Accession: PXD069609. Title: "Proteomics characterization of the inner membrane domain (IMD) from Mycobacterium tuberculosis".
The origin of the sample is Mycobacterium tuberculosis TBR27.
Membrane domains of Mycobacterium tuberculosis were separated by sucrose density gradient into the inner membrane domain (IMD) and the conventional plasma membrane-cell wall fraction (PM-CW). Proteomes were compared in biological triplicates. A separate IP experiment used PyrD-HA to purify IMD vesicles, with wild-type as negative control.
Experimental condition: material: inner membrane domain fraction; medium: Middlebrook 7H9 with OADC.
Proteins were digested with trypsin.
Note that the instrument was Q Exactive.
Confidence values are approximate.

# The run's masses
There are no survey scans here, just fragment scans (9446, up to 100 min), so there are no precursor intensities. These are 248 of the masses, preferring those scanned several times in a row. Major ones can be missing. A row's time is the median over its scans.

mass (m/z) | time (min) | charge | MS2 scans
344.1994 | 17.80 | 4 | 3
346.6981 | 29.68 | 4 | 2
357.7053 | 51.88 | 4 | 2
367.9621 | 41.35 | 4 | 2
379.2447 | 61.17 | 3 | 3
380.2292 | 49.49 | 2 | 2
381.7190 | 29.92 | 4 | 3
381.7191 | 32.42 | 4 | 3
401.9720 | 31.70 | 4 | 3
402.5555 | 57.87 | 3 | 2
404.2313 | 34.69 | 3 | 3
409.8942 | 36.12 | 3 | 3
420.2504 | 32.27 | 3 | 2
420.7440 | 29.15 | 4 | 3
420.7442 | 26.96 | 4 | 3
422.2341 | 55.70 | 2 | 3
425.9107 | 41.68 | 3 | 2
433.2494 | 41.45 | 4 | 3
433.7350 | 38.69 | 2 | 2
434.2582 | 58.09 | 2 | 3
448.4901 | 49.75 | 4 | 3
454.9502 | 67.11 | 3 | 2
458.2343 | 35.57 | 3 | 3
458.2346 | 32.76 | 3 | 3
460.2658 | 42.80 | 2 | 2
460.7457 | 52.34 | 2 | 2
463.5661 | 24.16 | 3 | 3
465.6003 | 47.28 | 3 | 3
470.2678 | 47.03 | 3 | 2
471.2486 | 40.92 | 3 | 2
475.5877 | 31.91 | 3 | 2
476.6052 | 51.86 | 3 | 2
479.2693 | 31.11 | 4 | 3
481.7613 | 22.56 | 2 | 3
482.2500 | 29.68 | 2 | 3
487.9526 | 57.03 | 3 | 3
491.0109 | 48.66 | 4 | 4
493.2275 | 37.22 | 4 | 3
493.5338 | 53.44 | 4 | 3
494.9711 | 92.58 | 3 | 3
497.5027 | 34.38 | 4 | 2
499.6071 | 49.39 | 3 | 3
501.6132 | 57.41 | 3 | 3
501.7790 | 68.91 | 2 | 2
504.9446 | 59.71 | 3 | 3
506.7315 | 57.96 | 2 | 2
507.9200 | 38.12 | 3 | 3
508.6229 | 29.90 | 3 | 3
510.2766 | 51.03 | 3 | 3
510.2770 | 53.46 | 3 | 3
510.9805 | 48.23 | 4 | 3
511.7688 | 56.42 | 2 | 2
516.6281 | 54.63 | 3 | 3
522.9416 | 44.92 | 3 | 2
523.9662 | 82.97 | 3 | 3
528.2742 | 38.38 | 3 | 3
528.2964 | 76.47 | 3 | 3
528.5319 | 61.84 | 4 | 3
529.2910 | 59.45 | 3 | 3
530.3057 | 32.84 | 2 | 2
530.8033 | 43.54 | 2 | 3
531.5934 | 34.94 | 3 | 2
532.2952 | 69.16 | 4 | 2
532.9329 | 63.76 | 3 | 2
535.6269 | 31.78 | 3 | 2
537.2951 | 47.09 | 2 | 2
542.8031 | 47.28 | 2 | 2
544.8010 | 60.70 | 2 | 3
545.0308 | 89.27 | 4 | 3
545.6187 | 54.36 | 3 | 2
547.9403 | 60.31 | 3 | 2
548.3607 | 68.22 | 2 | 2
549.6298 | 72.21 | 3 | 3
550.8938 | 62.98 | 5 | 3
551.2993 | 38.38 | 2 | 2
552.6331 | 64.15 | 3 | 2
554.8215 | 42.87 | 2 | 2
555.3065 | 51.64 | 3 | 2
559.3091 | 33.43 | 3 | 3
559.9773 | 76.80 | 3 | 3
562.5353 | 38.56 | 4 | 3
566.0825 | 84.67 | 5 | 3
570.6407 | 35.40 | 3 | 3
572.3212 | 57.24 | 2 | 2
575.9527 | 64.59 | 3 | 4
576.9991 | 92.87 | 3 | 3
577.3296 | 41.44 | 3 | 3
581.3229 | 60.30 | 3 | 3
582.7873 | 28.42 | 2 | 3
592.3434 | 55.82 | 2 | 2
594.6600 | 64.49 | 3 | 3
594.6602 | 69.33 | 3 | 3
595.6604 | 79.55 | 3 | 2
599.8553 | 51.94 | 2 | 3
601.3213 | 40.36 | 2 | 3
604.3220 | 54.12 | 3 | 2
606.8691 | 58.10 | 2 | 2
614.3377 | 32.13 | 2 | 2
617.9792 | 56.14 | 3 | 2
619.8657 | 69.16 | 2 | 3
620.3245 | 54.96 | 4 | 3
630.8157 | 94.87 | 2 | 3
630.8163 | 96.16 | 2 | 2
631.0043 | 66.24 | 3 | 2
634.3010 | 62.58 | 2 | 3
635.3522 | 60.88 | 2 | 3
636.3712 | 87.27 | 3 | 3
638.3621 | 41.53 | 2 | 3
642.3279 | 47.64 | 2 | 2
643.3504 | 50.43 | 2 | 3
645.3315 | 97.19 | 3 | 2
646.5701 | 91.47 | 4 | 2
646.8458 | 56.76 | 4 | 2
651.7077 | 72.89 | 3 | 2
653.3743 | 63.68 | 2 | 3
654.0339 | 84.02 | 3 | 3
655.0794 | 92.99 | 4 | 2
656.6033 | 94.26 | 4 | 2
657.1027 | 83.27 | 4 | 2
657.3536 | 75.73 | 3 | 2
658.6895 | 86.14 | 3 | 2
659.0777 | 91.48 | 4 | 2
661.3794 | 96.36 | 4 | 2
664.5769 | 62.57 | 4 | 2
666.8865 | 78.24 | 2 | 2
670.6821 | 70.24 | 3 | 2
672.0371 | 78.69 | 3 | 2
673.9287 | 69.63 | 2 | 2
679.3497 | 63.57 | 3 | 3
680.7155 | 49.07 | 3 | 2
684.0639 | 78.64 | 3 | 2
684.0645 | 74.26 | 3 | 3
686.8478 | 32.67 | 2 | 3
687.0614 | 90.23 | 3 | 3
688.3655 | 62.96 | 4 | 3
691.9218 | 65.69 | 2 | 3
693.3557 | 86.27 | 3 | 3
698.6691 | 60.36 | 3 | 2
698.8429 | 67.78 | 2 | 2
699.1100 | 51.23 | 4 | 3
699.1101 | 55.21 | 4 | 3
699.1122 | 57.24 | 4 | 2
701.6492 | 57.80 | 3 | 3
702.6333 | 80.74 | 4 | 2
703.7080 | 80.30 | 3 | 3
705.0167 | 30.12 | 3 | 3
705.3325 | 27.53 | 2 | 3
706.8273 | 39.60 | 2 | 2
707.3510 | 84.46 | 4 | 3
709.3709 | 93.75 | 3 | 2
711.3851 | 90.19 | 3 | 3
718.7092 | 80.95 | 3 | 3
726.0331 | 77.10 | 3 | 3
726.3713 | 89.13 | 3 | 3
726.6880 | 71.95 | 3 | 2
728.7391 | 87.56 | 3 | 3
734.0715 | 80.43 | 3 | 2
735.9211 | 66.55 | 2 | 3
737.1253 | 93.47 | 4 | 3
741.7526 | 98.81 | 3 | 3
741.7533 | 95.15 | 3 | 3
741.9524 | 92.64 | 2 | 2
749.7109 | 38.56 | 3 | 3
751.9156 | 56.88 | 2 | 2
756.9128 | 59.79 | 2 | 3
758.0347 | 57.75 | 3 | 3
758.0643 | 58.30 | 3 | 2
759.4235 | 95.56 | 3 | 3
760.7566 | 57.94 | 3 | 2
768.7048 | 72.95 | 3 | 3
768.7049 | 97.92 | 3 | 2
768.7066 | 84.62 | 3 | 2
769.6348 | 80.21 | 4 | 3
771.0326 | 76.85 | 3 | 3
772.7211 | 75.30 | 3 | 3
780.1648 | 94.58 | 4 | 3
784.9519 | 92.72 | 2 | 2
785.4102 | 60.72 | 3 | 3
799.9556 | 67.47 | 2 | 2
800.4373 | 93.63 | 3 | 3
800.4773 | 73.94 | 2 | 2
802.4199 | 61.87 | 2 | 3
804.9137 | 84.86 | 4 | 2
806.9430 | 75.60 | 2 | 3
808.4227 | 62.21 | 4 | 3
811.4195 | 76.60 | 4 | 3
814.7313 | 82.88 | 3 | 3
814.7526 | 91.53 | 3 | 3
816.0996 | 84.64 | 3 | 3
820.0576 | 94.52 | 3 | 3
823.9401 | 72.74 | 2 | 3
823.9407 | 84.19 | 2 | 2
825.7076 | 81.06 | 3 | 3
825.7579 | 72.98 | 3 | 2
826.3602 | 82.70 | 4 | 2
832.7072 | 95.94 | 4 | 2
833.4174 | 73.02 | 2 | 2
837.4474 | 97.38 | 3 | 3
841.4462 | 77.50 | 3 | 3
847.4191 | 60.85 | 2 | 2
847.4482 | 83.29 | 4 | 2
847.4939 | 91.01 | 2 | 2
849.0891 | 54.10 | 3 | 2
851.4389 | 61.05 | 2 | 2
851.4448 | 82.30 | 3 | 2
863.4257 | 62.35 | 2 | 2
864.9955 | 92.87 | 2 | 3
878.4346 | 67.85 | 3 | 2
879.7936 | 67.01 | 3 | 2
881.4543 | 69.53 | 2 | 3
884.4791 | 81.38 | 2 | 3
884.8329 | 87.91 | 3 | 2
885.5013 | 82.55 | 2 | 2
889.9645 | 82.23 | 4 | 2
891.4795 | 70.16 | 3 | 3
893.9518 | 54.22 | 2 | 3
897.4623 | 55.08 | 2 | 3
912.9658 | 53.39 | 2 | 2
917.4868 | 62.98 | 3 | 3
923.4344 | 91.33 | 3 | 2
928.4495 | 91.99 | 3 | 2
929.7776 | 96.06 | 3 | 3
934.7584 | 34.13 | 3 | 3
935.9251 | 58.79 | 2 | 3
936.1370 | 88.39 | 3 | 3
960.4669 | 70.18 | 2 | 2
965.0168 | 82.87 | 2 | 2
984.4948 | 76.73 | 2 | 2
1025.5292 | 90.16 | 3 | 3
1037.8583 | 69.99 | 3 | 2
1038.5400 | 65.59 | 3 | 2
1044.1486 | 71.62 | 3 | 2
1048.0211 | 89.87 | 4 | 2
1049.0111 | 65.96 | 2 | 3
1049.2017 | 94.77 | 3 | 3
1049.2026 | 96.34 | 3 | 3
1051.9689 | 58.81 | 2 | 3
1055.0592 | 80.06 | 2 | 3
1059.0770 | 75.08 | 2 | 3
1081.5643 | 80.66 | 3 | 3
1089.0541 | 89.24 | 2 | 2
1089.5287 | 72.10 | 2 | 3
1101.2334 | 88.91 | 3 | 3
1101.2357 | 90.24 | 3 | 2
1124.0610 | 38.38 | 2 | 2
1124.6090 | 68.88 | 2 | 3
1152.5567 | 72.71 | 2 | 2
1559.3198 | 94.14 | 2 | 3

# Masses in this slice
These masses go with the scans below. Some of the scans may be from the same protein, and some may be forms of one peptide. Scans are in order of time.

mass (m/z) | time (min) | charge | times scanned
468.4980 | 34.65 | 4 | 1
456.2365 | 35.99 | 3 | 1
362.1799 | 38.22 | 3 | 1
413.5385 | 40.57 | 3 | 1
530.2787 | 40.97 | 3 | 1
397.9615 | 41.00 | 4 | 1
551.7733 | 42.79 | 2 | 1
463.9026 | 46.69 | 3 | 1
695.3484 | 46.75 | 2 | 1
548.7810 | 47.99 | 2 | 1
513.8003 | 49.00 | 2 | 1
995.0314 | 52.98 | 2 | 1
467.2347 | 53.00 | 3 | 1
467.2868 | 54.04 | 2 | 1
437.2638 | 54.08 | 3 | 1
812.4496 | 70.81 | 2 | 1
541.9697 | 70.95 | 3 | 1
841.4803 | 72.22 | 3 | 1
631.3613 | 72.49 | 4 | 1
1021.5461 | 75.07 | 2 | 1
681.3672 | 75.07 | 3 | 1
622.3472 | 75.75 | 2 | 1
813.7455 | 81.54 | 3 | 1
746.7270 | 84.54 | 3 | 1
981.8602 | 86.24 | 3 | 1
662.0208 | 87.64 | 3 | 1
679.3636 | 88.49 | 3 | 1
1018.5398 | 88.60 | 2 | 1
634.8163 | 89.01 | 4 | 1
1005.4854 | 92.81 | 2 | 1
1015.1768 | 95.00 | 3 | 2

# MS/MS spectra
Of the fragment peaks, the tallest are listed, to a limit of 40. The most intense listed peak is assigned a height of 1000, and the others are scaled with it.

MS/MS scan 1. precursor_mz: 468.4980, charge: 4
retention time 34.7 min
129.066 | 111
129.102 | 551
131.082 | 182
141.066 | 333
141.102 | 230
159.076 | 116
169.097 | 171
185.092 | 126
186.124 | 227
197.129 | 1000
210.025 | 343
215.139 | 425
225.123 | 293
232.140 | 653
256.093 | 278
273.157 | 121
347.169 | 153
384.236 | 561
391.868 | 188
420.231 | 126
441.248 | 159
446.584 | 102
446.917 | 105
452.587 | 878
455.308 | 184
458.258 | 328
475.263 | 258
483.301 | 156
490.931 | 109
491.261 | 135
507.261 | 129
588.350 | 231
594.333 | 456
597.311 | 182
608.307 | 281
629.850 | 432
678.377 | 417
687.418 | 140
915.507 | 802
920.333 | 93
Best match: ELGTDPASGKPMVIKDGR
Reliability: high
Protein: DNA topoisomerase 1 (topA, P9WG49)
Explained peaks: 131.082 is internal-GT-CO, 141.066 is internal-GT-H2O, 141.102 is internal-PA-CO, 159.076 is internal-GT, 169.097 is internal-PA, 186.124 is internal-GK, 215.139 is a2, 225.123 is b2-H2O, 232.140 is y2, 273.157 is internal-SGK, 347.169 is y3, 441.248 is internal-PMVI, 452.587 is y13³⁺, 458.258 is y8²⁺, 475.263 is y4, 490.931 is y14³⁺, 491.261 is y14³⁺ M+1, 588.350 is y5, 594.333 is y11²⁺, 629.850 is y12²⁺, 678.377 is y13²⁺, 687.418 is y6, 915.507 is y8

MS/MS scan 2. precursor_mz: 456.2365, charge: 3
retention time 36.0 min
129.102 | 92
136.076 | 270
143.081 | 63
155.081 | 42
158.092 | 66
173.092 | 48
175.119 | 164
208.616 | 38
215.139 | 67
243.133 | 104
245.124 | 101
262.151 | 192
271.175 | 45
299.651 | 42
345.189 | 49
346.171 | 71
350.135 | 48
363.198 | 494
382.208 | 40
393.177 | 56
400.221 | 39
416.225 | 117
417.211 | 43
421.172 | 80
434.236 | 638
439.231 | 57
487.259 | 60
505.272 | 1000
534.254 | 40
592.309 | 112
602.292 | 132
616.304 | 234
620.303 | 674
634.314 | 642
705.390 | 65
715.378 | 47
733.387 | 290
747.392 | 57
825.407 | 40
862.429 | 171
Best match: KAAEGYLEAATSR
Reliability: high
Protein: Heparin-binding hemagglutinin (hbhA, P9WIP9)
Explained peaks: 136.076 is immonium Y, 143.081 is internal-AA, 155.081 is internal-AT-H2O, 158.092 is y1-NH3, 173.092 is internal-AT, 175.119 is y1, 208.616 is y4-H2O²⁺, 215.139 is internal-LE-CO, 243.133 is internal-LE, 245.124 is y2-NH3, 262.151 is y2, 271.175 is b3, 345.189 is y3-H2O, 346.171 is y3-NH3, 350.135 is internal-EGY, 363.198 is y3, 382.208 is b4-H2O, 400.221 is b4, 416.225 is y4-H2O, 417.211 is y4-NH3, 421.172 is internal-AEGY, 434.236 is y4, 439.231 is b5-H2O, 487.259 is y5-H2O, 505.272 is y5, 592.309 is a6, 602.292 is b6-H2O, 616.304 is y6-H2O, 620.303 is b6, 634.314 is y6, 705.390 is a7, 715.378 is b7-H2O, 733.387 is b7, 747.392 is y7, 862.429 is b8

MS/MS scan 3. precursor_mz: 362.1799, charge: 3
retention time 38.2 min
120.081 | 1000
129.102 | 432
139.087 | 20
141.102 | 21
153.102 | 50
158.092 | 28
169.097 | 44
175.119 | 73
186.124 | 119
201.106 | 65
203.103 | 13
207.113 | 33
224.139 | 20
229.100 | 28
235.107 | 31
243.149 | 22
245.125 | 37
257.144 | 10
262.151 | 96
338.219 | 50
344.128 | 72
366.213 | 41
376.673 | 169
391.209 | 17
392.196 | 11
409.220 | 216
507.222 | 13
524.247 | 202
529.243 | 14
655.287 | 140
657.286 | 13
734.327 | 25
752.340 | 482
Best match: FGKPMDFSR
Reliability: high
Protein: 1-acylglycerol-3-phosphate O-acyltransferase (Rv2182c, O53516)
Explained peaks: 120.081 is immonium F, 158.092 is y1-NH3, 175.119 is y1, 186.124 is internal-GK, 201.106 is internal-PM-CO, 207.113 is b4-NH3²⁺, 229.100 is internal-PM, 235.107 is internal-FS, 245.125 is y2-NH3, 262.151 is y2, 344.128 is internal-PMD, 376.673 is y6²⁺, 391.209 is y3-H2O, 392.196 is y3-NH3, 409.220 is y3, 507.222 is y4-NH3, 524.247 is y4, 655.287 is y5, 734.327 is y6-H2O, 752.340 is y6

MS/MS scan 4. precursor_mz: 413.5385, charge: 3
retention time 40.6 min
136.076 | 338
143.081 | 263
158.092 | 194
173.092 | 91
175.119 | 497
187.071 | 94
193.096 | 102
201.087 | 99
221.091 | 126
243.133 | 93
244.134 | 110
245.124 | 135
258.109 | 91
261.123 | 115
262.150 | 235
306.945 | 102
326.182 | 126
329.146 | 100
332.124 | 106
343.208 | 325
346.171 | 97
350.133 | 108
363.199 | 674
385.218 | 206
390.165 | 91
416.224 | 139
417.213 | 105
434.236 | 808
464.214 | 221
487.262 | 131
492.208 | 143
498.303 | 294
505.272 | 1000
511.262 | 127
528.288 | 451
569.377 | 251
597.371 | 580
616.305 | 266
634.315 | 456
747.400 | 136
Compared with scan 2, this peptide measures about 128.09 Da lighter. Shared peaks include scan 2's y1, y2, y3, y4, y5, y6 and y7. Shifted by that mass: that scan's b3 to 143.081 (b2 here), b6 to 492.208 (b5 here).
Best match: AAEGYLEAATSR
Reliability: high
Protein: Heparin-binding hemagglutinin (hbhA, P9WIP9)
Explained peaks: 136.076 is immonium Y, 143.081 is b2, 158.092 is y1-NH3, 173.092 is internal-AT, 175.119 is y1, 187.071 is internal-EG, 193.096 is internal-GY-CO, 201.087 is internal-AE, 221.091 is internal-GY, 243.133 is internal-LE, 245.124 is y2-NH3, 258.109 is internal-AEG, 262.150 is y2, 329.146 is b4, 332.124 is internal-EGY-H2O, 346.171 is y3-NH3, 350.133 is internal-EGY, 363.199 is y3, 416.224 is y4-H2O, 417.213 is y4-NH3, 434.236 is y4, 464.214 is a5, 487.262 is y5-H2O, 492.208 is b5, 505.272 is y5, 616.305 is y6-H2O, 634.315 is y6, 747.400 is y7
Likely also present: LRDLVINAPAR/3 at m/z 413.25, with 343.208 is y3, 385.218 is b3, 498.303 is b4, 528.288 is y5, 597.371 is b5

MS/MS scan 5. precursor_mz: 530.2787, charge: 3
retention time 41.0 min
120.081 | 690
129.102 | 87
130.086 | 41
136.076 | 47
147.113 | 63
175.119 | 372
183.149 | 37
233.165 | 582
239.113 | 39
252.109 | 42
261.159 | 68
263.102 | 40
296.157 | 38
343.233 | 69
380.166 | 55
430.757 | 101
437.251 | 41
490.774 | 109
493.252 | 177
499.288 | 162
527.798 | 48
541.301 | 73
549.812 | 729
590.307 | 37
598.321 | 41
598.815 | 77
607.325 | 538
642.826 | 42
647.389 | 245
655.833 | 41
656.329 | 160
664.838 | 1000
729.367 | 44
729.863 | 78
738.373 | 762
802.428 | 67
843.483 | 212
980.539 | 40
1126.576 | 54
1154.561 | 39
Best match: LFDDTHGRPIYVR
Reliability: high
Protein: DNA topoisomerase 1 (topA, P9WG49)
Explained peaks: 120.081 is immonium F, 136.076 is immonium Y, 175.119 is y1, 233.165 is a2, 239.113 is internal-TH, 261.159 is b2, 263.102 is internal-FD, 430.757 is y7²⁺, 437.251 is y3, 490.774 is y8-NH3²⁺, 499.288 is y8²⁺, 541.301 is y9-NH3²⁺, 549.812 is y9²⁺, 598.321 is y10-H2O²⁺, 598.815 is y10-NH3²⁺, 607.325 is y10²⁺, 647.389 is y5, 655.833 is y11-H2O²⁺, 656.329 is y11-NH3²⁺, 664.838 is y11²⁺, 729.367 is y12-H2O²⁺, 729.863 is y12-NH3²⁺, 738.373 is y12²⁺, 843.483 is y7-NH3, 980.539 is y8-NH3
Likely also present: NHQLPPVGDVTSPVK/3 at m/z 529.96, with 147.113 is y1, 252.109 is b2, 343.233 is y3, 380.166 is b3, 493.252 is b4, 590.307 is b5, 802.428 is y8

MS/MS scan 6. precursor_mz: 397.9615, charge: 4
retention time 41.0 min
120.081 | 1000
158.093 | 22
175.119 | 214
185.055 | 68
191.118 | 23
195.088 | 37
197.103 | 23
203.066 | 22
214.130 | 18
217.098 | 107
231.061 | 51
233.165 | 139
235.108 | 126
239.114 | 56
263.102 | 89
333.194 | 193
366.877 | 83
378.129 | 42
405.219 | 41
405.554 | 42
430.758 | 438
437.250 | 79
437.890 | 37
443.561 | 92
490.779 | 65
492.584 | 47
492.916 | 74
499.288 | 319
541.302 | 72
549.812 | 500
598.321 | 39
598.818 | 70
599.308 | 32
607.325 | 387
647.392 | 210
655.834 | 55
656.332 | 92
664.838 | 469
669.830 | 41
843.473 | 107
The same neutral mass as scan 5, at another charge and at about the same time. Recurring here: scan 5's y1, y3, y5, y7²⁺, y8²⁺, y9²⁺, y10²⁺ and y11²⁺.
Best match: LFDDTHGRPIYVR
Reliability: high
Protein: DNA topoisomerase 1 (topA, P9WG49)
Explained peaks: 120.081 is immonium F, 158.093 is y1-NH3, 175.119 is y1, 195.088 is internal-HG, 203.066 is internal-DD-CO, 214.130 is internal-GR, 231.061 is internal-DD, 233.165 is a2, 235.108 is internal-FD-CO, 239.114 is internal-TH, 263.102 is internal-FD, 333.194 is y8³⁺, 366.877 is y9³⁺, 378.129 is internal-FDD, 405.219 is y10³⁺, 405.554 is y10³⁺ M+1, 430.758 is y7²⁺, 437.250 is y3, 443.561 is y11³⁺, 490.779 is y8-NH3²⁺, 492.584 is y12³⁺, 492.916 is y12³⁺ M+1, 499.288 is y8²⁺, 541.302 is y9-NH3²⁺, 549.812 is y9²⁺, 598.321 is y10-H2O²⁺, 598.818 is y10-NH3²⁺, 607.325 is y10²⁺, 647.392 is y5, 655.834 is y11-H2O²⁺, 664.838 is y11²⁺

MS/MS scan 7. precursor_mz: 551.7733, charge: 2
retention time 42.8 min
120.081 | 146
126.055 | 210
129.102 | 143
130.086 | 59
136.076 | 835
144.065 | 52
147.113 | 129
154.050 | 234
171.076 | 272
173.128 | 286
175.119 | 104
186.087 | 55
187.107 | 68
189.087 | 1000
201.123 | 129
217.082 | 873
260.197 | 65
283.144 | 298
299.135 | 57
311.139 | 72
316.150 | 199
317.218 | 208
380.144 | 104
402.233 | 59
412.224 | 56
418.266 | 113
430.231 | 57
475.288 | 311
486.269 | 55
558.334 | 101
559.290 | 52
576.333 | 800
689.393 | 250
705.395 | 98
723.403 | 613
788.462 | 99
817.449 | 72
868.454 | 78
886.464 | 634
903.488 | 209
Best match: SEYFTGTGLK
Reliability: high
Protein: 1-acylglycerol-3-phosphate O-acyltransferase (Rv2182c, O53516)
Explained peaks: 120.081 is immonium F, 129.102 is y1-H2O, 130.086 is y1-NH3, 136.076 is immonium Y, 147.113 is y1, 189.087 is a2, 217.082 is b2, 260.197 is y2, 283.144 is internal-YF-CO, 311.139 is internal-YF, 317.218 is y3, 380.144 is b3, 418.266 is y4, 475.288 is y5, 576.333 is y6, 705.395 is y7-H2O, 723.403 is y7, 868.454 is y8-H2O, 886.464 is y8

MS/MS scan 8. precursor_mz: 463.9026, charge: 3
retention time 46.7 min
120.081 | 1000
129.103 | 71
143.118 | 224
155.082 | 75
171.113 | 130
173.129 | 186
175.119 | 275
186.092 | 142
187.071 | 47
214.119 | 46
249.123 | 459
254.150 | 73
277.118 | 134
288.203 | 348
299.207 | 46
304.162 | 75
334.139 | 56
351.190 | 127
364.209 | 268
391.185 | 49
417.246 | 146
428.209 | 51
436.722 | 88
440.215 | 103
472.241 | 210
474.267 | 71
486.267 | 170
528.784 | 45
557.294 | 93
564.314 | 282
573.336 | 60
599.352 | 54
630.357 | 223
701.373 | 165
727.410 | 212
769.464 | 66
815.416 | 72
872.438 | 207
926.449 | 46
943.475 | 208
Best match: FEGLAGNHFIER
Reliability: high
Protein: 1-acylglycerol-3-phosphate O-acyltransferase (Rv2182c, O53516)
Explained peaks: 120.081 is immonium F, 143.118 is internal-GL-CO, 171.113 is internal-GL, 175.119 is y1, 187.071 is internal-EG, 249.123 is a2, 277.118 is b2, 304.162 is y2, 334.139 is b3, 351.190 is y5²⁺, 417.246 is y3, 428.209 is y7-NH3²⁺, 436.722 is y7²⁺, 472.241 is y8²⁺, 528.784 is y9²⁺, 557.294 is y10²⁺, 564.314 is y4, 701.373 is y5, 815.416 is y6, 872.438 is y7, 926.449 is y8-NH3, 943.475 is y8

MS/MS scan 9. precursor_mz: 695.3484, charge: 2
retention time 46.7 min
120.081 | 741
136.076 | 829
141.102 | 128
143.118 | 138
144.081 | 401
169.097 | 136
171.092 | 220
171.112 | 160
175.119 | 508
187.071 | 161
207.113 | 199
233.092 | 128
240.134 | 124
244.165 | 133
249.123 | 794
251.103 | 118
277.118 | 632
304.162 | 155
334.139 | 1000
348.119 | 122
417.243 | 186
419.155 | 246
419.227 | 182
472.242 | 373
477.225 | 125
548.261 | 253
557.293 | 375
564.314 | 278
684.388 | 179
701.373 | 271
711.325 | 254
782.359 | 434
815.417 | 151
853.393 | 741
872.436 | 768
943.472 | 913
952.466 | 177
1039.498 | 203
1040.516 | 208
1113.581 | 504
The same neutral mass as scan 8, in a different charge state and at about the same time. Recurring here: that scan's y3, y4, y5, y6, y7, y8, y8²⁺ and y10²⁺.
Best match: FEGLAGNHFIER
Reliability: high
Protein: 1-acylglycerol-3-phosphate O-acyltransferase (Rv2182c, O53516)
Explained peaks: 120.081 is immonium F, 143.118 is internal-GL-CO, 171.112 is internal-GL, 175.119 is y1, 187.071 is internal-EG, 249.123 is a2, 277.118 is b2, 304.162 is y2, 334.139 is b3, 417.243 is y3, 472.242 is y8²⁺, 557.293 is y10²⁺, 564.314 is y4, 701.373 is y5, 815.417 is y6, 872.436 is y7, 943.472 is y8, 1113.581 is y10

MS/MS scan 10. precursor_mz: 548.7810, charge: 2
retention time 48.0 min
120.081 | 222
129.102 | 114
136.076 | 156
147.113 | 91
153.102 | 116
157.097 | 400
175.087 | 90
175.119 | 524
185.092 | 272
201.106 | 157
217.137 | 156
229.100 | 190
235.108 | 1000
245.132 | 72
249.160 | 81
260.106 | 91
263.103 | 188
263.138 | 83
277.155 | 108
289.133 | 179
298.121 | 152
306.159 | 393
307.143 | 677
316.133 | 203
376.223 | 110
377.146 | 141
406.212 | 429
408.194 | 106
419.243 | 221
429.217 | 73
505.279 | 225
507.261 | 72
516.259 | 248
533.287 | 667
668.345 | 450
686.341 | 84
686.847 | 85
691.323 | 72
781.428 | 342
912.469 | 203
Best match: SPMLYVVC[+57.0215]K
Reliability: high
Protein: DNA ADP-ribosyl transferase (darT, O53604)
Explained peaks: 129.102 is y1-H2O, 136.076 is immonium Y, 147.113 is y1, 157.097 is a2, 185.092 is b2, 201.106 is internal-PM-CO, 217.137 is internal-ML-CO, 229.100 is internal-PM, 245.132 is internal-ML, 249.160 is internal-LY-CO, 260.106 is internal-VC[+57.0215], 263.138 is internal-YV, 277.155 is internal-LY, 289.133 is y2-H2O, 298.121 is b3-H2O, 307.143 is y2, 316.133 is b3, 376.223 is internal-LYV, 406.212 is y3, 408.194 is internal-MLY, 429.217 is b4, 505.279 is y4, 507.261 is internal-MLYV, 668.345 is y5, 781.428 is y6, 912.469 is y7

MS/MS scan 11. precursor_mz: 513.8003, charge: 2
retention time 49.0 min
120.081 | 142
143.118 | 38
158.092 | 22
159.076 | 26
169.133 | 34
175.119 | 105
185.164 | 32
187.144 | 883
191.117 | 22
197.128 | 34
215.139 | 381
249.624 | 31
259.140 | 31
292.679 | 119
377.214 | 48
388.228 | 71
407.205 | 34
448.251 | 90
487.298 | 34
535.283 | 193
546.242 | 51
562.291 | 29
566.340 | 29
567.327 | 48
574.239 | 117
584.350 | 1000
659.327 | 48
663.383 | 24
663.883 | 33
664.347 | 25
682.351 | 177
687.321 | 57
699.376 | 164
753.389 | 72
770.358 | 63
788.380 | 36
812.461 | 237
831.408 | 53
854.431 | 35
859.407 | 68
Best match: TLLDPVGGVR
Reliability: high
Protein: DNA ADP-ribosyl transferase (darT, O53604)
Explained peaks: 158.092 is y1-NH3, 175.119 is y1, 187.144 is a2, 197.128 is b2-H2O, 215.139 is b2, 292.679 is y6²⁺, 388.228 is y4, 487.298 is y5, 567.327 is y6-NH3, 584.350 is y6, 682.351 is y7-NH3, 699.376 is y7, 812.461 is y8

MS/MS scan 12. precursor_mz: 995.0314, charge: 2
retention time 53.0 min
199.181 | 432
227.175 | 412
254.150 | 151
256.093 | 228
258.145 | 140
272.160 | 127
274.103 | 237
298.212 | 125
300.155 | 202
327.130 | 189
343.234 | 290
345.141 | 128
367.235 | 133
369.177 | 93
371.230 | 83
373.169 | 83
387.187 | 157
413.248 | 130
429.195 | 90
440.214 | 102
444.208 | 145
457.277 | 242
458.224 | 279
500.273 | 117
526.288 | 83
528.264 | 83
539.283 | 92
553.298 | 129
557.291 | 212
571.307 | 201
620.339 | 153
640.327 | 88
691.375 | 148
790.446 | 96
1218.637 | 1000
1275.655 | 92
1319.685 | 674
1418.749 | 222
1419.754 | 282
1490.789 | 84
Best match: LLADSAVTPTTEVAYNPVK
Reliability: high
Protein: DNA ADP-ribosyl transferase (darT, O53604)
Explained peaks: 199.181 is a2, 227.175 is b2, 254.150 is internal-AVT-H2O, 256.093 is internal-ADS-H2O, 258.145 is internal-SAV, 272.160 is internal-AVT, 274.103 is internal-ADS, 298.212 is b3, 300.155 is internal-LAD, 343.234 is y3, 345.141 is internal-ADSA, 373.169 is internal-DSAV, 387.187 is internal-LADS, 429.195 is internal-PTTE, 457.277 is y4, 500.273 is b5, 528.264 is internal-PTTEV, 553.298 is b6-H2O, 571.307 is b6, 620.339 is y5, 691.375 is y6, 790.446 is y7, 1218.637 is y11, 1319.685 is y12, 1418.749 is y13, 1419.754 is y13 M+1

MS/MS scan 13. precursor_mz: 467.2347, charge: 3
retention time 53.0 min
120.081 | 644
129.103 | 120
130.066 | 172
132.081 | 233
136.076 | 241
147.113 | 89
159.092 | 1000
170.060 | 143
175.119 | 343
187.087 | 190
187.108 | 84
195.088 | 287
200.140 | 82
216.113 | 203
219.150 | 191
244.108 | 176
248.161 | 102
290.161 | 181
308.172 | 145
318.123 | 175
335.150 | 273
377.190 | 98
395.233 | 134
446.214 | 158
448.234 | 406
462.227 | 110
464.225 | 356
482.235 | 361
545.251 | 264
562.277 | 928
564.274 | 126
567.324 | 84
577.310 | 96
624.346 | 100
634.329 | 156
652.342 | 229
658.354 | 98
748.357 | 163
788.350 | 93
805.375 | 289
Best match: HGLSSLGWNLC[+57.0215]R
Reliability: high
Protein: PGL/p-HBAD biosynthesis rhamnosyltransferase (Rv2962c, P9WN09)
Explained peaks: 159.092 is immonium W, 175.119 is y1, 195.088 is b2, 216.113 is internal-GW-CO, 244.108 is internal-GW, 290.161 is b3-H2O, 308.172 is b3, 318.123 is y2-NH3, 335.150 is y2, 377.190 is b4-H2O, 448.234 is y3, 464.225 is b5-H2O, 482.235 is b5, 545.251 is y4-NH3, 562.277 is y4, 577.310 is b6-H2O, 624.346 is a7, 634.329 is b7-H2O, 652.342 is b7, 748.357 is y5, 788.350 is y6-NH3, 805.375 is y6

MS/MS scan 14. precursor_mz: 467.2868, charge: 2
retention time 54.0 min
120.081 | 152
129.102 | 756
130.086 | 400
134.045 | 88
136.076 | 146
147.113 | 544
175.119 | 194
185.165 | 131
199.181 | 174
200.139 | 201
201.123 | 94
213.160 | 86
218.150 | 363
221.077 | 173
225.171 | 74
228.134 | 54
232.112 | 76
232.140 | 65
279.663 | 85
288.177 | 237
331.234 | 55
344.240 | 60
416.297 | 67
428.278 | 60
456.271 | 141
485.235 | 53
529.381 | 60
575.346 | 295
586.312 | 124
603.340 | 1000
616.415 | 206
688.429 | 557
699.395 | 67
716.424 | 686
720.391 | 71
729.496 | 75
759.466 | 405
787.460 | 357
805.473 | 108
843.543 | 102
Best match: RIWFLAK
Reliability: high
Protein: 1-acylglycerol-3-phosphate O-acyltransferase (Rv2182c, O53516)
Explained peaks: 120.081 is immonium F, 129.102 is y1-H2O, 130.086 is y1-NH3, 147.113 is y1, 200.139 is y2-H2O, 201.123 is y2-NH3, 218.150 is y2, 331.234 is y3, 428.278 is a3, 456.271 is b3, 575.346 is a4, 586.312 is b4-NH3, 603.340 is b4, 688.429 is a5, 699.395 is b5-NH3, 716.424 is b5, 759.466 is a6, 787.460 is b6

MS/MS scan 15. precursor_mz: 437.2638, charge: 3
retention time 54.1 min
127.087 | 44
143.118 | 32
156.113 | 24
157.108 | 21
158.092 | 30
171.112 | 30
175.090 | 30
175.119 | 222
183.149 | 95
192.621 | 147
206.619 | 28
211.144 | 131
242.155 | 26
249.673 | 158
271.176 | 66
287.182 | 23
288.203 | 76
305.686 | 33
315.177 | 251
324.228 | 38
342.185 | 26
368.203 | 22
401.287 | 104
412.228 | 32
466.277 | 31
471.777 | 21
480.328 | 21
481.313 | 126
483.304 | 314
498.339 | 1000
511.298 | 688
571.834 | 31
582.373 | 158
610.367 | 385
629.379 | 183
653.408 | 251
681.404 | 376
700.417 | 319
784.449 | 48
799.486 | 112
Best match: RGTPVVAMPLLR
Reliability: high
Protein: Possible dehydrogenase (Rv3726, O69693)
Explained peaks: 143.118 is internal-VA-CO, 157.108 is y1-H2O, 158.092 is b3²⁺, 171.112 is internal-VA, 175.119 is y1, 183.149 is internal-PL-CO, 206.619 is b4²⁺, 211.144 is internal-PL, 249.673 is y4²⁺, 271.176 is y2-NH3, 287.182 is a3, 288.203 is y2, 305.686 is b6²⁺, 315.177 is b3, 324.228 is internal-PLL, 342.185 is internal-MPL, 401.287 is y3, 412.228 is b4, 480.328 is y4-H2O, 481.313 is y4-NH3, 483.304 is a5, 498.339 is y4, 511.298 is b5, 582.373 is a6, 610.367 is b6, 629.379 is y5, 653.408 is a7, 681.404 is b7, 700.417 is y6, 799.486 is y7

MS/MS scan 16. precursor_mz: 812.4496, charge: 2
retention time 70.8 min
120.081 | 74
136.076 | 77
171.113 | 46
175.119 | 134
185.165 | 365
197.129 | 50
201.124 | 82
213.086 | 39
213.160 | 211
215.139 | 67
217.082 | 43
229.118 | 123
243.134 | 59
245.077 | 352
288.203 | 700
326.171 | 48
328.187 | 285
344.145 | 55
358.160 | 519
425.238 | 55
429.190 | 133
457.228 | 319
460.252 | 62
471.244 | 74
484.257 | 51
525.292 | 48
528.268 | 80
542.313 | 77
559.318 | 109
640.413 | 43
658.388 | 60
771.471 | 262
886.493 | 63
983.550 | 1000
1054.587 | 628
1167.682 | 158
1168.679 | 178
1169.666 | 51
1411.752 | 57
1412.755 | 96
Best match: VLDEIAPDLVVGDLR
Reliability: high
Protein: PGL/p-HBAD biosynthesis rhamnosyltransferase (Rv2962c, P9WN09)
Explained peaks: 175.119 is y1, 185.165 is a2, 201.124 is internal-LD-CO, 213.086 is internal-PD, 213.160 is b2, 215.139 is internal-EI-CO, 217.082 is internal-DE-CO, 229.118 is internal-LD, 243.134 is internal-EI, 245.077 is internal-DE, 288.203 is y2, 326.171 is internal-PDL, 328.187 is b3, 358.160 is internal-LDE, 425.238 is internal-PDLV, 457.228 is b4, 460.252 is y4, 471.244 is internal-LDEI, 559.318 is y5, 658.388 is y6, 771.471 is y7, 886.493 is y8, 983.550 is y9, 1054.587 is y10, 1167.682 is y11, 1168.679 is y11 M+1, 1169.666 is y11 M+2, 1411.752 is y13, 1412.755 is y13 M+1

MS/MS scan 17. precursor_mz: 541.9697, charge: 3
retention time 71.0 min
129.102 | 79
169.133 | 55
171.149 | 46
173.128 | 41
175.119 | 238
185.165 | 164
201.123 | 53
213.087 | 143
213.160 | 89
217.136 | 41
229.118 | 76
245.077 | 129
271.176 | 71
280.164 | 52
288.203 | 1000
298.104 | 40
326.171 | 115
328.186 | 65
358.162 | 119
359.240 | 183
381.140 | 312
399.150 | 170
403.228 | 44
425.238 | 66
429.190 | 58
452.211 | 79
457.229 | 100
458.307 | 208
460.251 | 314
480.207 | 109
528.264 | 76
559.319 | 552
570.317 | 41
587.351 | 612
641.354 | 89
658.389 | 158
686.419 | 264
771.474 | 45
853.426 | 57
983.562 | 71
Same neutral mass as scan 16, in a different charge state and at about the same time. Shared peaks include scan 16's b4, y1, y2, y4, y5, y6, y7 and y9.
Best match: VLDEIAPDLVVGDLR
Reliability: high
Protein: PGL/p-HBAD biosynthesis rhamnosyltransferase (Rv2962c, P9WN09)
Explained peaks: 175.119 is y1, 185.165 is a2, 201.123 is internal-LD-CO, 213.087 is internal-PD, 213.160 is b2, 229.118 is internal-LD, 245.077 is internal-DE, 271.176 is y2-NH3, 280.164 is y5²⁺, 288.203 is y2, 326.171 is internal-PDL, 328.186 is b3, 358.162 is internal-LDE, 403.228 is y3, 425.238 is internal-PDLV, 457.229 is b4, 460.251 is y4, 559.319 is y5, 570.317 is b5, 641.354 is b6, 658.389 is y6, 771.474 is y7, 853.426 is b8, 983.562 is y9

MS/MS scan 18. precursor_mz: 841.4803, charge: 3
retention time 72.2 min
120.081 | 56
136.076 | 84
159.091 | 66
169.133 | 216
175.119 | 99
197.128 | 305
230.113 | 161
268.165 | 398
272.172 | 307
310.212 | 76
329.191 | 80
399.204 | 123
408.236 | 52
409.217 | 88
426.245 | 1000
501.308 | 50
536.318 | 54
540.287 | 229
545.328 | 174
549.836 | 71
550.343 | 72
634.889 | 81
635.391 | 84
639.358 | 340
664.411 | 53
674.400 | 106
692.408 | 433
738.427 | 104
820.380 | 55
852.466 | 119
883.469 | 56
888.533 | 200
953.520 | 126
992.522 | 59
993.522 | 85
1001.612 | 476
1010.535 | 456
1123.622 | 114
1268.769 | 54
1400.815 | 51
Best match: LALHTGVPVIPVAMIGTNVVNPPGR
Reliability: high
Protein: 1-acylglycerol-3-phosphate O-acyltransferase (Rv2182c, O53516)
Explained peaks: 169.133 is internal-VP-CO, 175.119 is y1, 197.128 is internal-VP, 268.165 is internal-PVA, 310.212 is internal-PVI, 329.191 is y3, 399.204 is internal-PVAM, 408.236 is y4-H2O, 409.217 is y4-NH3, 426.245 is y4, 501.308 is b10²⁺, 536.318 is b5, 540.287 is y5, 549.836 is b11²⁺, 550.343 is b11²⁺ M+1, 634.889 is b13²⁺, 635.391 is b13²⁺ M+1, 639.358 is y6, 664.411 is a7, 674.400 is b7-H2O, 692.408 is b7, 738.427 is y7, 852.466 is y8, 888.533 is b9, 953.520 is y9, 992.522 is y10-H2O, 1001.612 is b10, 1010.535 is y10, 1123.622 is y11, 1268.769 is b13

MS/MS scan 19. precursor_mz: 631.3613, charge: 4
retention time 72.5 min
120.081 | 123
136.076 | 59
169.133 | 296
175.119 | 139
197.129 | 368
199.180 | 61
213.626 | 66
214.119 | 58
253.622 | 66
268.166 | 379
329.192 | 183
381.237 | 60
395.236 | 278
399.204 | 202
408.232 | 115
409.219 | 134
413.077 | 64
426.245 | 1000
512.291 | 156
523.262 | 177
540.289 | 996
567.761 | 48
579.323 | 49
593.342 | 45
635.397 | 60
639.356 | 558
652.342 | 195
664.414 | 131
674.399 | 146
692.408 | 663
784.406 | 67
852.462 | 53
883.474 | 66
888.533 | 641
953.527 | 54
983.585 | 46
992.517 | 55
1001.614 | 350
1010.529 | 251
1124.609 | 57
The same neutral mass as scan 18, at another charge and at about the same time. The peaks in common include that scan's y1, y3, y4, y5, y6, y8, y9 and y10.
Best match: LALHTGVPVIPVAMIGTNVVNPPGR
Reliability: high
Protein: 1-acylglycerol-3-phosphate O-acyltransferase (Rv2182c, O53516)
Explained peaks: 169.133 is internal-VP-CO, 175.119 is y1, 197.129 is internal-VP, 213.626 is y4²⁺, 214.119 is internal-NV, 268.166 is internal-PVA, 329.192 is y3, 395.236 is b8²⁺, 399.204 is internal-PVAM, 408.232 is y4-H2O, 409.219 is y4-NH3, 426.245 is y4, 512.291 is internal-PVAMI, 523.262 is y5-NH3, 540.289 is y5, 593.342 is b6, 639.356 is y6, 664.414 is a7, 674.399 is b7-H2O, 692.408 is b7, 852.462 is y8, 888.533 is b9, 953.527 is y9, 992.517 is y10-H2O, 1001.614 is b10, 1010.529 is y10

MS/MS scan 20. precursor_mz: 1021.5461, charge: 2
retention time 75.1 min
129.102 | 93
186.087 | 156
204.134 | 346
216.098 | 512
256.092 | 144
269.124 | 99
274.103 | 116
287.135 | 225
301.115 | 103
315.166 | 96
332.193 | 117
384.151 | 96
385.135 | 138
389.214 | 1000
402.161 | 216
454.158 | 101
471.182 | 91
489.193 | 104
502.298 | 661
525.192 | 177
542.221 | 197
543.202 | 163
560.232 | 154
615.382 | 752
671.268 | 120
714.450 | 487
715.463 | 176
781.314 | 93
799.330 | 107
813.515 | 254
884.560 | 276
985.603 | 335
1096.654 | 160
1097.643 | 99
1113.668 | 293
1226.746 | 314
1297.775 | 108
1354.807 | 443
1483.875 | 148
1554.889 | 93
Best match: TNADSAQGALQTAVVLLGQGK
Reliability: high
Protein: 1-acylglycerol-3-phosphate O-acyltransferase (Rv2182c, O53516)
Explained peaks: 129.102 is y1-H2O, 186.087 is internal-NA, 204.134 is y2, 216.098 is b2, 256.092 is internal-ADS-H2O, 269.124 is b3-H2O, 274.103 is internal-ADS, 287.135 is b3, 301.115 is internal-NAD, 315.166 is y3-NH3, 332.193 is y3, 384.151 is b4-H2O, 385.135 is b4-NH3, 389.214 is y4, 402.161 is b4, 471.182 is b5-H2O, 489.193 is b5, 502.298 is y5, 542.221 is b6-H2O, 543.202 is b6-NH3, 560.232 is b6, 615.382 is y6, 671.268 is b7-NH3, 714.450 is y7, 715.463 is y7 M+1, 813.515 is y8, 884.560 is y9, 985.603 is y10, 1113.668 is y11, 1226.746 is y12, 1297.775 is y13, 1354.807 is y14

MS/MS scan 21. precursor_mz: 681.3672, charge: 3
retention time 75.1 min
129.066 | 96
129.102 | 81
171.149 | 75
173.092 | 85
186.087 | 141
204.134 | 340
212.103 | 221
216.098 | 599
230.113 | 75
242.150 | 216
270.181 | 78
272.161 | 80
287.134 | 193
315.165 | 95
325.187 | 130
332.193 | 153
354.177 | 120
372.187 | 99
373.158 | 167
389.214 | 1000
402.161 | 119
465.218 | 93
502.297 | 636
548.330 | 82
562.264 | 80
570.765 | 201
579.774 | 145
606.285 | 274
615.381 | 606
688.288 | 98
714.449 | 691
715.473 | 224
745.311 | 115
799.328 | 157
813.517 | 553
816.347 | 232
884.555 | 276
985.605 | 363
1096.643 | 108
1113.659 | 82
Same neutral mass as scan 20, at another charge and at about the same time. Shared peaks include scan 20's y4, y5, y6, y7, y8, y9, y10 and y11.
Best match: TNADSAQGALQTAVVLLGQGK
Reliability: high
Protein: 1-acylglycerol-3-phosphate O-acyltransferase (Rv2182c, O53516)
Explained peaks: 129.066 is internal-GA, 129.102 is y1-H2O, 173.092 is internal-TA, 186.087 is internal-NA, 204.134 is y2, 212.103 is internal-QT-H2O, 216.098 is b2, 230.113 is internal-QT, 242.150 is internal-LQ, 270.181 is internal-AVV, 272.161 is internal-TAV, 287.134 is b3, 315.165 is y3-NH3, 332.193 is y3, 372.187 is y4-NH3, 389.214 is y4, 402.161 is b4, 502.297 is y5, 548.330 is y11-H2O²⁺, 615.381 is y6, 688.288 is b7, 714.449 is y7, 745.311 is b8, 813.517 is y8, 816.347 is b9, 884.555 is y9, 985.605 is y10, 1096.643 is y11-NH3, 1113.659 is y11

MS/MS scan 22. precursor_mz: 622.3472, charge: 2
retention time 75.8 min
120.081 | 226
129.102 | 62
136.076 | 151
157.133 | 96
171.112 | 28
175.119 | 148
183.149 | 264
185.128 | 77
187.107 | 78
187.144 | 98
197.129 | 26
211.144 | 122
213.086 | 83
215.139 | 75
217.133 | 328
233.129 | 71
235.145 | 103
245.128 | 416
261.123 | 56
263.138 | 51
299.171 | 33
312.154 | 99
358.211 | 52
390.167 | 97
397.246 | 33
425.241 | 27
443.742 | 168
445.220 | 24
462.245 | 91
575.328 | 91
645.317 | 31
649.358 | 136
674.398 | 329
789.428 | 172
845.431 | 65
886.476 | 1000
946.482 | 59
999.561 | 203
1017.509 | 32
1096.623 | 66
Best match: FPLPDVIWTR
Reliability: high
Protein: PGL/p-HBAD biosynthesis rhamnosyltransferase (Rv2962c, P9WN09)
Explained peaks: 120.081 is immonium F, 175.119 is y1, 183.149 is internal-PL-CO, 211.144 is internal-PL, 213.086 is internal-PD, 217.133 is a2, 245.128 is b2, 312.154 is internal-PDV, 358.211 is b3, 425.241 is internal-LPDV, 443.742 is y7²⁺, 445.220 is y3-NH3, 462.245 is y3, 575.328 is y4, 674.398 is y5, 789.428 is y6, 886.476 is y7, 999.561 is y8, 1096.623 is y9

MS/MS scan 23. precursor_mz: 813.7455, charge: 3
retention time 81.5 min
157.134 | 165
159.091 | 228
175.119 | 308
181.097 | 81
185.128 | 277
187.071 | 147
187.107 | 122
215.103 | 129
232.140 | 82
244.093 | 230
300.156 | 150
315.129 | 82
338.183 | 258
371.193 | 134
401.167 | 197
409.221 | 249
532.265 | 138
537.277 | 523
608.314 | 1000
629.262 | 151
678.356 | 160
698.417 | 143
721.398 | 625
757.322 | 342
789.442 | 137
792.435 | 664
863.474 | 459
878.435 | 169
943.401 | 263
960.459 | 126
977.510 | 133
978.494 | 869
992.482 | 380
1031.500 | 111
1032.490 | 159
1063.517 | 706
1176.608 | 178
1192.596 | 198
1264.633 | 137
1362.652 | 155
Best match: GDAAAVADHLAALADVDAALAQAYR
Reliability: high
Protein: Rossmann-like and DUF2520 domain-containing protein (J8J21_10005, A0ABD4Q2X7)
Explained peaks: 157.134 is internal-LA-CO, 175.119 is y1, 185.128 is internal-LA, 187.071 is internal-DA, 187.107 is internal-DV-CO, 215.103 is internal-DV, 244.093 is b3, 300.156 is internal-LAD, 315.129 is b4, 338.183 is y2, 371.193 is internal-ALAD, 401.167 is internal-ADVD, 409.221 is y3, 532.265 is b12²⁺, 537.277 is y4, 608.314 is y5, 721.398 is y6, 792.435 is y7, 863.474 is y8, 978.494 is y9, 992.482 is b11, 1063.517 is b12, 1176.608 is b13, 1192.596 is y11, 1362.652 is b15

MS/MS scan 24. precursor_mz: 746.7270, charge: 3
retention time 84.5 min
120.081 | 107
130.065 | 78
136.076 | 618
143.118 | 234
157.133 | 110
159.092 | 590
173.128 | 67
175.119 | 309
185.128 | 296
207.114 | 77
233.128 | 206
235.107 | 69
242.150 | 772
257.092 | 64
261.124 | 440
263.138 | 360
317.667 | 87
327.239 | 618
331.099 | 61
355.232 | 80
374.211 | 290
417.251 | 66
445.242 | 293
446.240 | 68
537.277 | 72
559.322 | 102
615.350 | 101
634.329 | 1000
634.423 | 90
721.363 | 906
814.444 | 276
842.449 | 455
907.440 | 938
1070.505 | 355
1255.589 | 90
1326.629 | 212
Best match: LAGIPYIAIANAYWSPYAQR
Reliability: high
Protein: PGL/p-HBAD biosynthesis rhamnosyltransferase (Rv2962c, P9WN09)
Explained peaks: 136.076 is immonium Y, 157.133 is a2, 159.092 is immonium W, 175.119 is y1, 185.128 is b2, 207.114 is internal-AY-CO, 233.128 is internal-PY-CO, 235.107 is internal-AY, 242.150 is b3, 261.124 is internal-PY, 317.667 is y5²⁺, 327.239 is a4, 355.232 is b4, 374.211 is y3, 445.242 is internal-PYIA, 446.240 is internal-PYIA M+1, 537.277 is y4, 615.350 is b6, 634.329 is y5, 721.363 is y6, 907.440 is y7, 1070.505 is y8, 1255.589 is y10, 1326.629 is y11

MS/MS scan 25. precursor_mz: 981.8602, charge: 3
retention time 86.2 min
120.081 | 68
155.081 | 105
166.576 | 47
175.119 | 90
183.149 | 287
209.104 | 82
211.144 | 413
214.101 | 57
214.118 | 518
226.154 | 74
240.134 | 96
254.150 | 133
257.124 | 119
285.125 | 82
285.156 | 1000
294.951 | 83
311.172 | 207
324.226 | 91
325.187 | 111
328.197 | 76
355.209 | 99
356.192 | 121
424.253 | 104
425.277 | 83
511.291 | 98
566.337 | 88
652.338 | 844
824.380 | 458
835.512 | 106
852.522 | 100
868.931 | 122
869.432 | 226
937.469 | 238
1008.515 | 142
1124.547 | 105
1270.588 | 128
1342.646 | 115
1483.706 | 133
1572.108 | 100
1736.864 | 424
Best match: VNAAPLITGTVGLPGVAAAFDALGDPEAHAK
Reliability: fairly high
Protein: Possible dehydrogenase (Rv3726, O69693)
Explained peaks: 120.081 is immonium F, 155.081 is internal-PG, 183.149 is internal-PL-CO, 209.104 is internal-AH, 211.144 is internal-PL, 214.118 is b2, 240.134 is internal-AAP, 254.150 is internal-PGV, 257.124 is internal-NAA, 285.156 is b3, 324.226 is internal-PLI, 325.187 is internal-GLPG, 328.197 is a4, 355.209 is y3, 356.192 is b4, 425.277 is internal-PLIT, 566.337 is b6, 652.338 is y6, 824.380 is y8, 868.931 is y18²⁺, 869.432 is y18²⁺ M+1, 937.469 is y9, 1008.515 is y10, 1124.547 is y24-NH3²⁺, 1270.588 is y12, 1483.706 is y15, 1736.864 is y18

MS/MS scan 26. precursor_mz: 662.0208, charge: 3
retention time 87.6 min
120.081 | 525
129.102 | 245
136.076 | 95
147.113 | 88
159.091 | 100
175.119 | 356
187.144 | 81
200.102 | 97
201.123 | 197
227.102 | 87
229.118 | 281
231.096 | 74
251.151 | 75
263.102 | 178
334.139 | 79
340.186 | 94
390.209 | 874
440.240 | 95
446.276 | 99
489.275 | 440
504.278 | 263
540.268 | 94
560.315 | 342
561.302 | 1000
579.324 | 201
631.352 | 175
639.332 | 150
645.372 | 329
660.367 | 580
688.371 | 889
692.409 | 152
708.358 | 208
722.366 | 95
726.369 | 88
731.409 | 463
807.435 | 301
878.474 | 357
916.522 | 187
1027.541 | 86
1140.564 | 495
Best match: HLQSILDAFDLAVGTVER
Reliability: high
Protein: Possible dehydrogenase (Rv3726, O69693)
Explained peaks: 120.081 is immonium F, 175.119 is y1, 201.123 is internal-SI, 229.118 is internal-LD, 251.151 is b2, 263.102 is internal-FD, 334.139 is internal-DAF, 504.278 is y4, 561.302 is y5, 579.324 is b5, 660.367 is y6, 692.409 is b6, 731.409 is y7, 807.435 is b7, 878.474 is b8, 1140.564 is b10

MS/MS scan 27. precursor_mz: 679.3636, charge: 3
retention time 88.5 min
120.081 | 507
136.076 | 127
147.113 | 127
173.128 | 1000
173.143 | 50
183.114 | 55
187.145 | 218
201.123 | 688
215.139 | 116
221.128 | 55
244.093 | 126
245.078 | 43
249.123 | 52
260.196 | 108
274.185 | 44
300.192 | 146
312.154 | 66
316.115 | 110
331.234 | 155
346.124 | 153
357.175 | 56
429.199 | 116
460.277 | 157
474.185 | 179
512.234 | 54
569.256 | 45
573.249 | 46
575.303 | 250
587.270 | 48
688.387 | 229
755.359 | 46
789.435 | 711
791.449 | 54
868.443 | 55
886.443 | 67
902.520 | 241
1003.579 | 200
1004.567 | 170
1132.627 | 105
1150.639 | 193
Best match: SLVTEDQIFTITLDEALK
Reliability: high
Protein: DNA topoisomerase 1 (topA, P9WG49)
Explained peaks: 120.081 is immonium F, 147.113 is y1, 173.128 is a2, 183.114 is b2-H2O, 187.145 is internal-TI-CO, 201.123 is b2, 215.139 is internal-TI, 221.128 is internal-FT-CO, 244.093 is internal-DQ, 245.078 is internal-ED, 249.123 is internal-FT, 260.196 is y2, 300.192 is b3, 316.115 is internal-DEA, 331.234 is y3, 346.124 is internal-TED, 357.175 is internal-DQI, 429.199 is internal-LDEA, 460.277 is y4, 474.185 is internal-TEDQ, 575.303 is y5, 688.387 is y6, 755.359 is b7-H2O, 789.435 is y7, 868.443 is b8-H2O, 886.443 is b8, 902.520 is y8, 1132.627 is y10-H2O, 1150.639 is y10

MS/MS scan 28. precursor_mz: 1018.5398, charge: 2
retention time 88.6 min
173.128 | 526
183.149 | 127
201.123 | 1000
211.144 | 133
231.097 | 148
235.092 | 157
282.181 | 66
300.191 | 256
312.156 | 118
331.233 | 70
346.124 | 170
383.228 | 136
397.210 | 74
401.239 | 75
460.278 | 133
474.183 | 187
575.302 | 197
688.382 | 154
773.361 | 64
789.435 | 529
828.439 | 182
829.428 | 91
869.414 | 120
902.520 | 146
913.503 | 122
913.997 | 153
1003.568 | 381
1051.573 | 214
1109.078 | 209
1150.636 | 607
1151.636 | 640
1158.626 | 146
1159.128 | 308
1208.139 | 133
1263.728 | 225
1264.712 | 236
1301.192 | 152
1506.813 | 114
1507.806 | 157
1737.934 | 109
Same neutral mass as scan 27, at another charge and at about the same time. The peaks in common include that scan's b3, y3, y4, y5, y6, y7, y8 and y10.
Best match: SLVTEDQIFTITLDEALK
Reliability: high
Protein: DNA topoisomerase 1 (topA, P9WG49)
Explained peaks: 173.128 is a2, 201.123 is b2, 231.097 is internal-TE, 282.181 is b3-H2O, 300.191 is b3, 331.233 is y3, 346.124 is internal-TED, 383.228 is b4-H2O, 401.239 is b4, 460.278 is y4, 474.183 is internal-TEDQ, 575.302 is y5, 688.382 is y6, 773.361 is b7, 789.435 is y7, 869.414 is b8-NH3, 902.520 is y8, 1003.568 is y9, 1150.636 is y10, 1151.636 is y10 M+1, 1263.728 is y11, 1264.712 is y11 M+1, 1506.813 is y13, 1507.806 is y13 M+1

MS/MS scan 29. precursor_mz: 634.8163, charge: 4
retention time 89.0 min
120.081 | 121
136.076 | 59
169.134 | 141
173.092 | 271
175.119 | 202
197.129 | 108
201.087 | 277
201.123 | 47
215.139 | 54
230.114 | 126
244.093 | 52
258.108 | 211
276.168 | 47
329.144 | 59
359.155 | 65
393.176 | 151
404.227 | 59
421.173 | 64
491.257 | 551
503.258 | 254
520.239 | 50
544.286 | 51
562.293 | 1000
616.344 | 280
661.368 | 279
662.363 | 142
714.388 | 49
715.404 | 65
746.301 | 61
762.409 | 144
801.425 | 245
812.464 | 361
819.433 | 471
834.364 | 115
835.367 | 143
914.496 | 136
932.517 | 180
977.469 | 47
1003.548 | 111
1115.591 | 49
Best match: AEGYVDQAVELTQEALGTVASQTR
Reliability: high
Protein: Heparin-binding hemagglutinin (hbhA, P9WIP9)
Explained peaks: 136.076 is immonium Y, 173.092 is a2, 175.119 is y1, 197.129 is internal-LT-H2O, 201.087 is b2, 201.123 is internal-TV, 215.139 is internal-LT, 230.114 is a3, 244.093 is internal-DQ, 258.108 is b3, 276.168 is y2, 329.144 is internal-QEA, 359.155 is internal-TQE, 393.176 is a4, 404.227 is y3, 421.173 is b4, 491.257 is y4, 520.239 is b5, 544.286 is y5-H2O, 562.293 is y5, 661.368 is y6, 662.363 is y6 M+1, 746.301 is b7-NH3, 762.409 is y7, 801.425 is y8-H2O, 819.433 is y8, 834.364 is b8, 914.496 is y9-H2O, 932.517 is y9, 1003.548 is y10

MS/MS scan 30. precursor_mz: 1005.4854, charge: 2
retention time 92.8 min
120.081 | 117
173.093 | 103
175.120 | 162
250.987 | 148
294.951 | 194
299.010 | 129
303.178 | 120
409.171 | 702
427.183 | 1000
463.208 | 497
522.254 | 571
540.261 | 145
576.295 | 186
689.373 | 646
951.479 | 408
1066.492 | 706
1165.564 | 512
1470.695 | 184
Best match: [-17.0265]-QVDTLGTFVDFDLLC[+57.0215]QR
Reliability: high
Protein: DNA ADP-ribosyl transferase (darT, O53604)
Explained peaks: 120.081 is immonium F, 175.120 is y1, 303.178 is y2, 409.171 is b4-H2O, 427.183 is b4, 463.208 is y3, 522.254 is b5-H2O, 540.261 is b5, 576.295 is y4, 689.373 is y5, 951.479 is y7, 1066.492 is y8, 1165.564 is y9, 1470.695 is y12

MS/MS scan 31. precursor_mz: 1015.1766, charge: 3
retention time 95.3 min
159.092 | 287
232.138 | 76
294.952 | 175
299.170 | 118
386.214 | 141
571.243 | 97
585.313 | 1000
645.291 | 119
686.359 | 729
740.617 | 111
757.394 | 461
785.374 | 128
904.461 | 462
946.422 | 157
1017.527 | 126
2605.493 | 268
Best match: ANLSDSITPDELTLQVAEELFATPQQGR
Reliability: fairly high
Protein: DNA topoisomerase 1 (topA, P9WG49)
Explained peaks: 232.138 is y2, 299.170 is b3, 386.214 is b4, 571.243 is b6-NH3, 585.313 is y5, 686.359 is y6, 757.394 is y7, 785.374 is b8-NH3, 904.461 is y8, 1017.527 is y9

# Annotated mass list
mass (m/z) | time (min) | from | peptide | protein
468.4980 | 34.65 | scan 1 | ELGTDPASGKPMVIKDGR | topA
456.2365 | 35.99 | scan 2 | KAAEGYLEAATSR | hbhA
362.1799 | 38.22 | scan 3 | FGKPMDFSR | 1-acylglycerol-3-phosphate O-acyltransferase (O53516)
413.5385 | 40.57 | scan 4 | AAEGYLEAATSR | hbhA
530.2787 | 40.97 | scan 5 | LFDDTHGRPIYVR | topA
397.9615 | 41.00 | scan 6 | LFDDTHGRPIYVR | topA
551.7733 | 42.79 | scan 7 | SEYFTGTGLK | 1-acylglycerol-3-phosphate O-acyltransferase (O53516)
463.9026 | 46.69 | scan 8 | FEGLAGNHFIER | 1-acylglycerol-3-phosphate O-acyltransferase (O53516)
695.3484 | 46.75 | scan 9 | FEGLAGNHFIER | 1-acylglycerol-3-phosphate O-acyltransferase (O53516)
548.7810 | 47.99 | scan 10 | SPMLYVVC[+57.0215]K | darT
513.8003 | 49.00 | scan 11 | TLLDPVGGVR | darT
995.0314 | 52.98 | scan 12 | LLADSAVTPTTEVAYNPVK | darT
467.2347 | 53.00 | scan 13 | HGLSSLGWNLC[+57.0215]R | Rv2962c
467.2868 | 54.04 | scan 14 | RIWFLAK | 1-acylglycerol-3-phosphate O-acyltransferase (O53516)
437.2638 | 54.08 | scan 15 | RGTPVVAMPLLR | Possible dehydrogenase (O69693)
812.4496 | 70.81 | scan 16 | VLDEIAPDLVVGDLR | Rv2962c
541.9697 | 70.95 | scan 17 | VLDEIAPDLVVGDLR | Rv2962c
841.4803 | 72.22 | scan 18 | LALHTGVPVIPVAMIGTNVVNPPGR | 1-acylglycerol-3-phosphate O-acyltransferase (O53516)
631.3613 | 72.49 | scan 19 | LALHTGVPVIPVAMIGTNVVNPPGR | 1-acylglycerol-3-phosphate O-acyltransferase (O53516)
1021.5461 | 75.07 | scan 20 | TNADSAQGALQTAVVLLGQGK | 1-acylglycerol-3-phosphate O-acyltransferase (O53516)
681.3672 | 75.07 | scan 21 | TNADSAQGALQTAVVLLGQGK | 1-acylglycerol-3-phosphate O-acyltransferase (O53516)
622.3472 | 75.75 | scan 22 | FPLPDVIWTR | Rv2962c
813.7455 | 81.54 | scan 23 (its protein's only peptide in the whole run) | GDAAAVADHLAALADVDAALAQAYR | Rossmann-like and DUF2520 domain-containing protein (A0ABD4Q2X7) (rests on one peptide)
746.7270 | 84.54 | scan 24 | LAGIPYIAIANAYWSPYAQR | Rv2962c
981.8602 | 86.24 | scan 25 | VNAAPLITGTVGLPGVAAAFDALGDPEAHAK | Possible dehydrogenase (O69693)
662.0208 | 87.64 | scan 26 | HLQSILDAFDLAVGTVER | Possible dehydrogenase (O69693)
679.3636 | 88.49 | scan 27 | SLVTEDQIFTITLDEALK | topA
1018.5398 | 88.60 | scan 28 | SLVTEDQIFTITLDEALK | topA
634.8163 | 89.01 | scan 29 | AEGYVDQAVELTQEALGTVASQTR | hbhA
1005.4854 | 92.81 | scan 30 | [-17.0265]-QVDTLGTFVDFDLLC[+57.0215]QR | darT
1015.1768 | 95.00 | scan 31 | ANLSDSITPDELTLQVAEELFATPQQGR | topA

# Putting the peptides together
- Scans 1, 5, 6, 27, 28 and 31: 4 peptides of DNA topoisomerase 1 (topA, P9WG49). These scans cover residues 646-658, 682-709, 819-836 and 856-873 of its 934 residues.
- Scans 2, 4 and 29: 3 peptides of Heparin-binding hemagglutinin (hbhA, P9WIP9). These scans cover residues 82-94 and 122-145 of its 199 residues.
- Scans 3, 7, 8, 9, 14, 18, 19, 20 and 21: 6 peptides of 1-acylglycerol-3-phosphate O-acyltransferase (Rv2182c, O53516). These scans cover residues 57-73, 92-112, 138-162 and 174-194 of its 247 residues.
- Scans 10, 11, 12 and 30: 4 peptides of DNA ADP-ribosyl transferase (darT, O53604). These scans cover residues 46-64, 95-103, 149-165 and 211-220 of its 230 residues.
- Scans 13, 16, 17, 22 and 24: 4 peptides of PGL/p-HBAD biosynthesis rhamnosyltransferase (Rv2962c, P9WN09). These scans cover residues 129-143, 152-171, 173-182 and 215-226 of its 449 residues.
- Scans 15, 25 and 26: 3 peptides of Possible dehydrogenase (Rv3726, O69693). These scans cover residues 91-102, 234-251 and 349-379 of its 397 residues.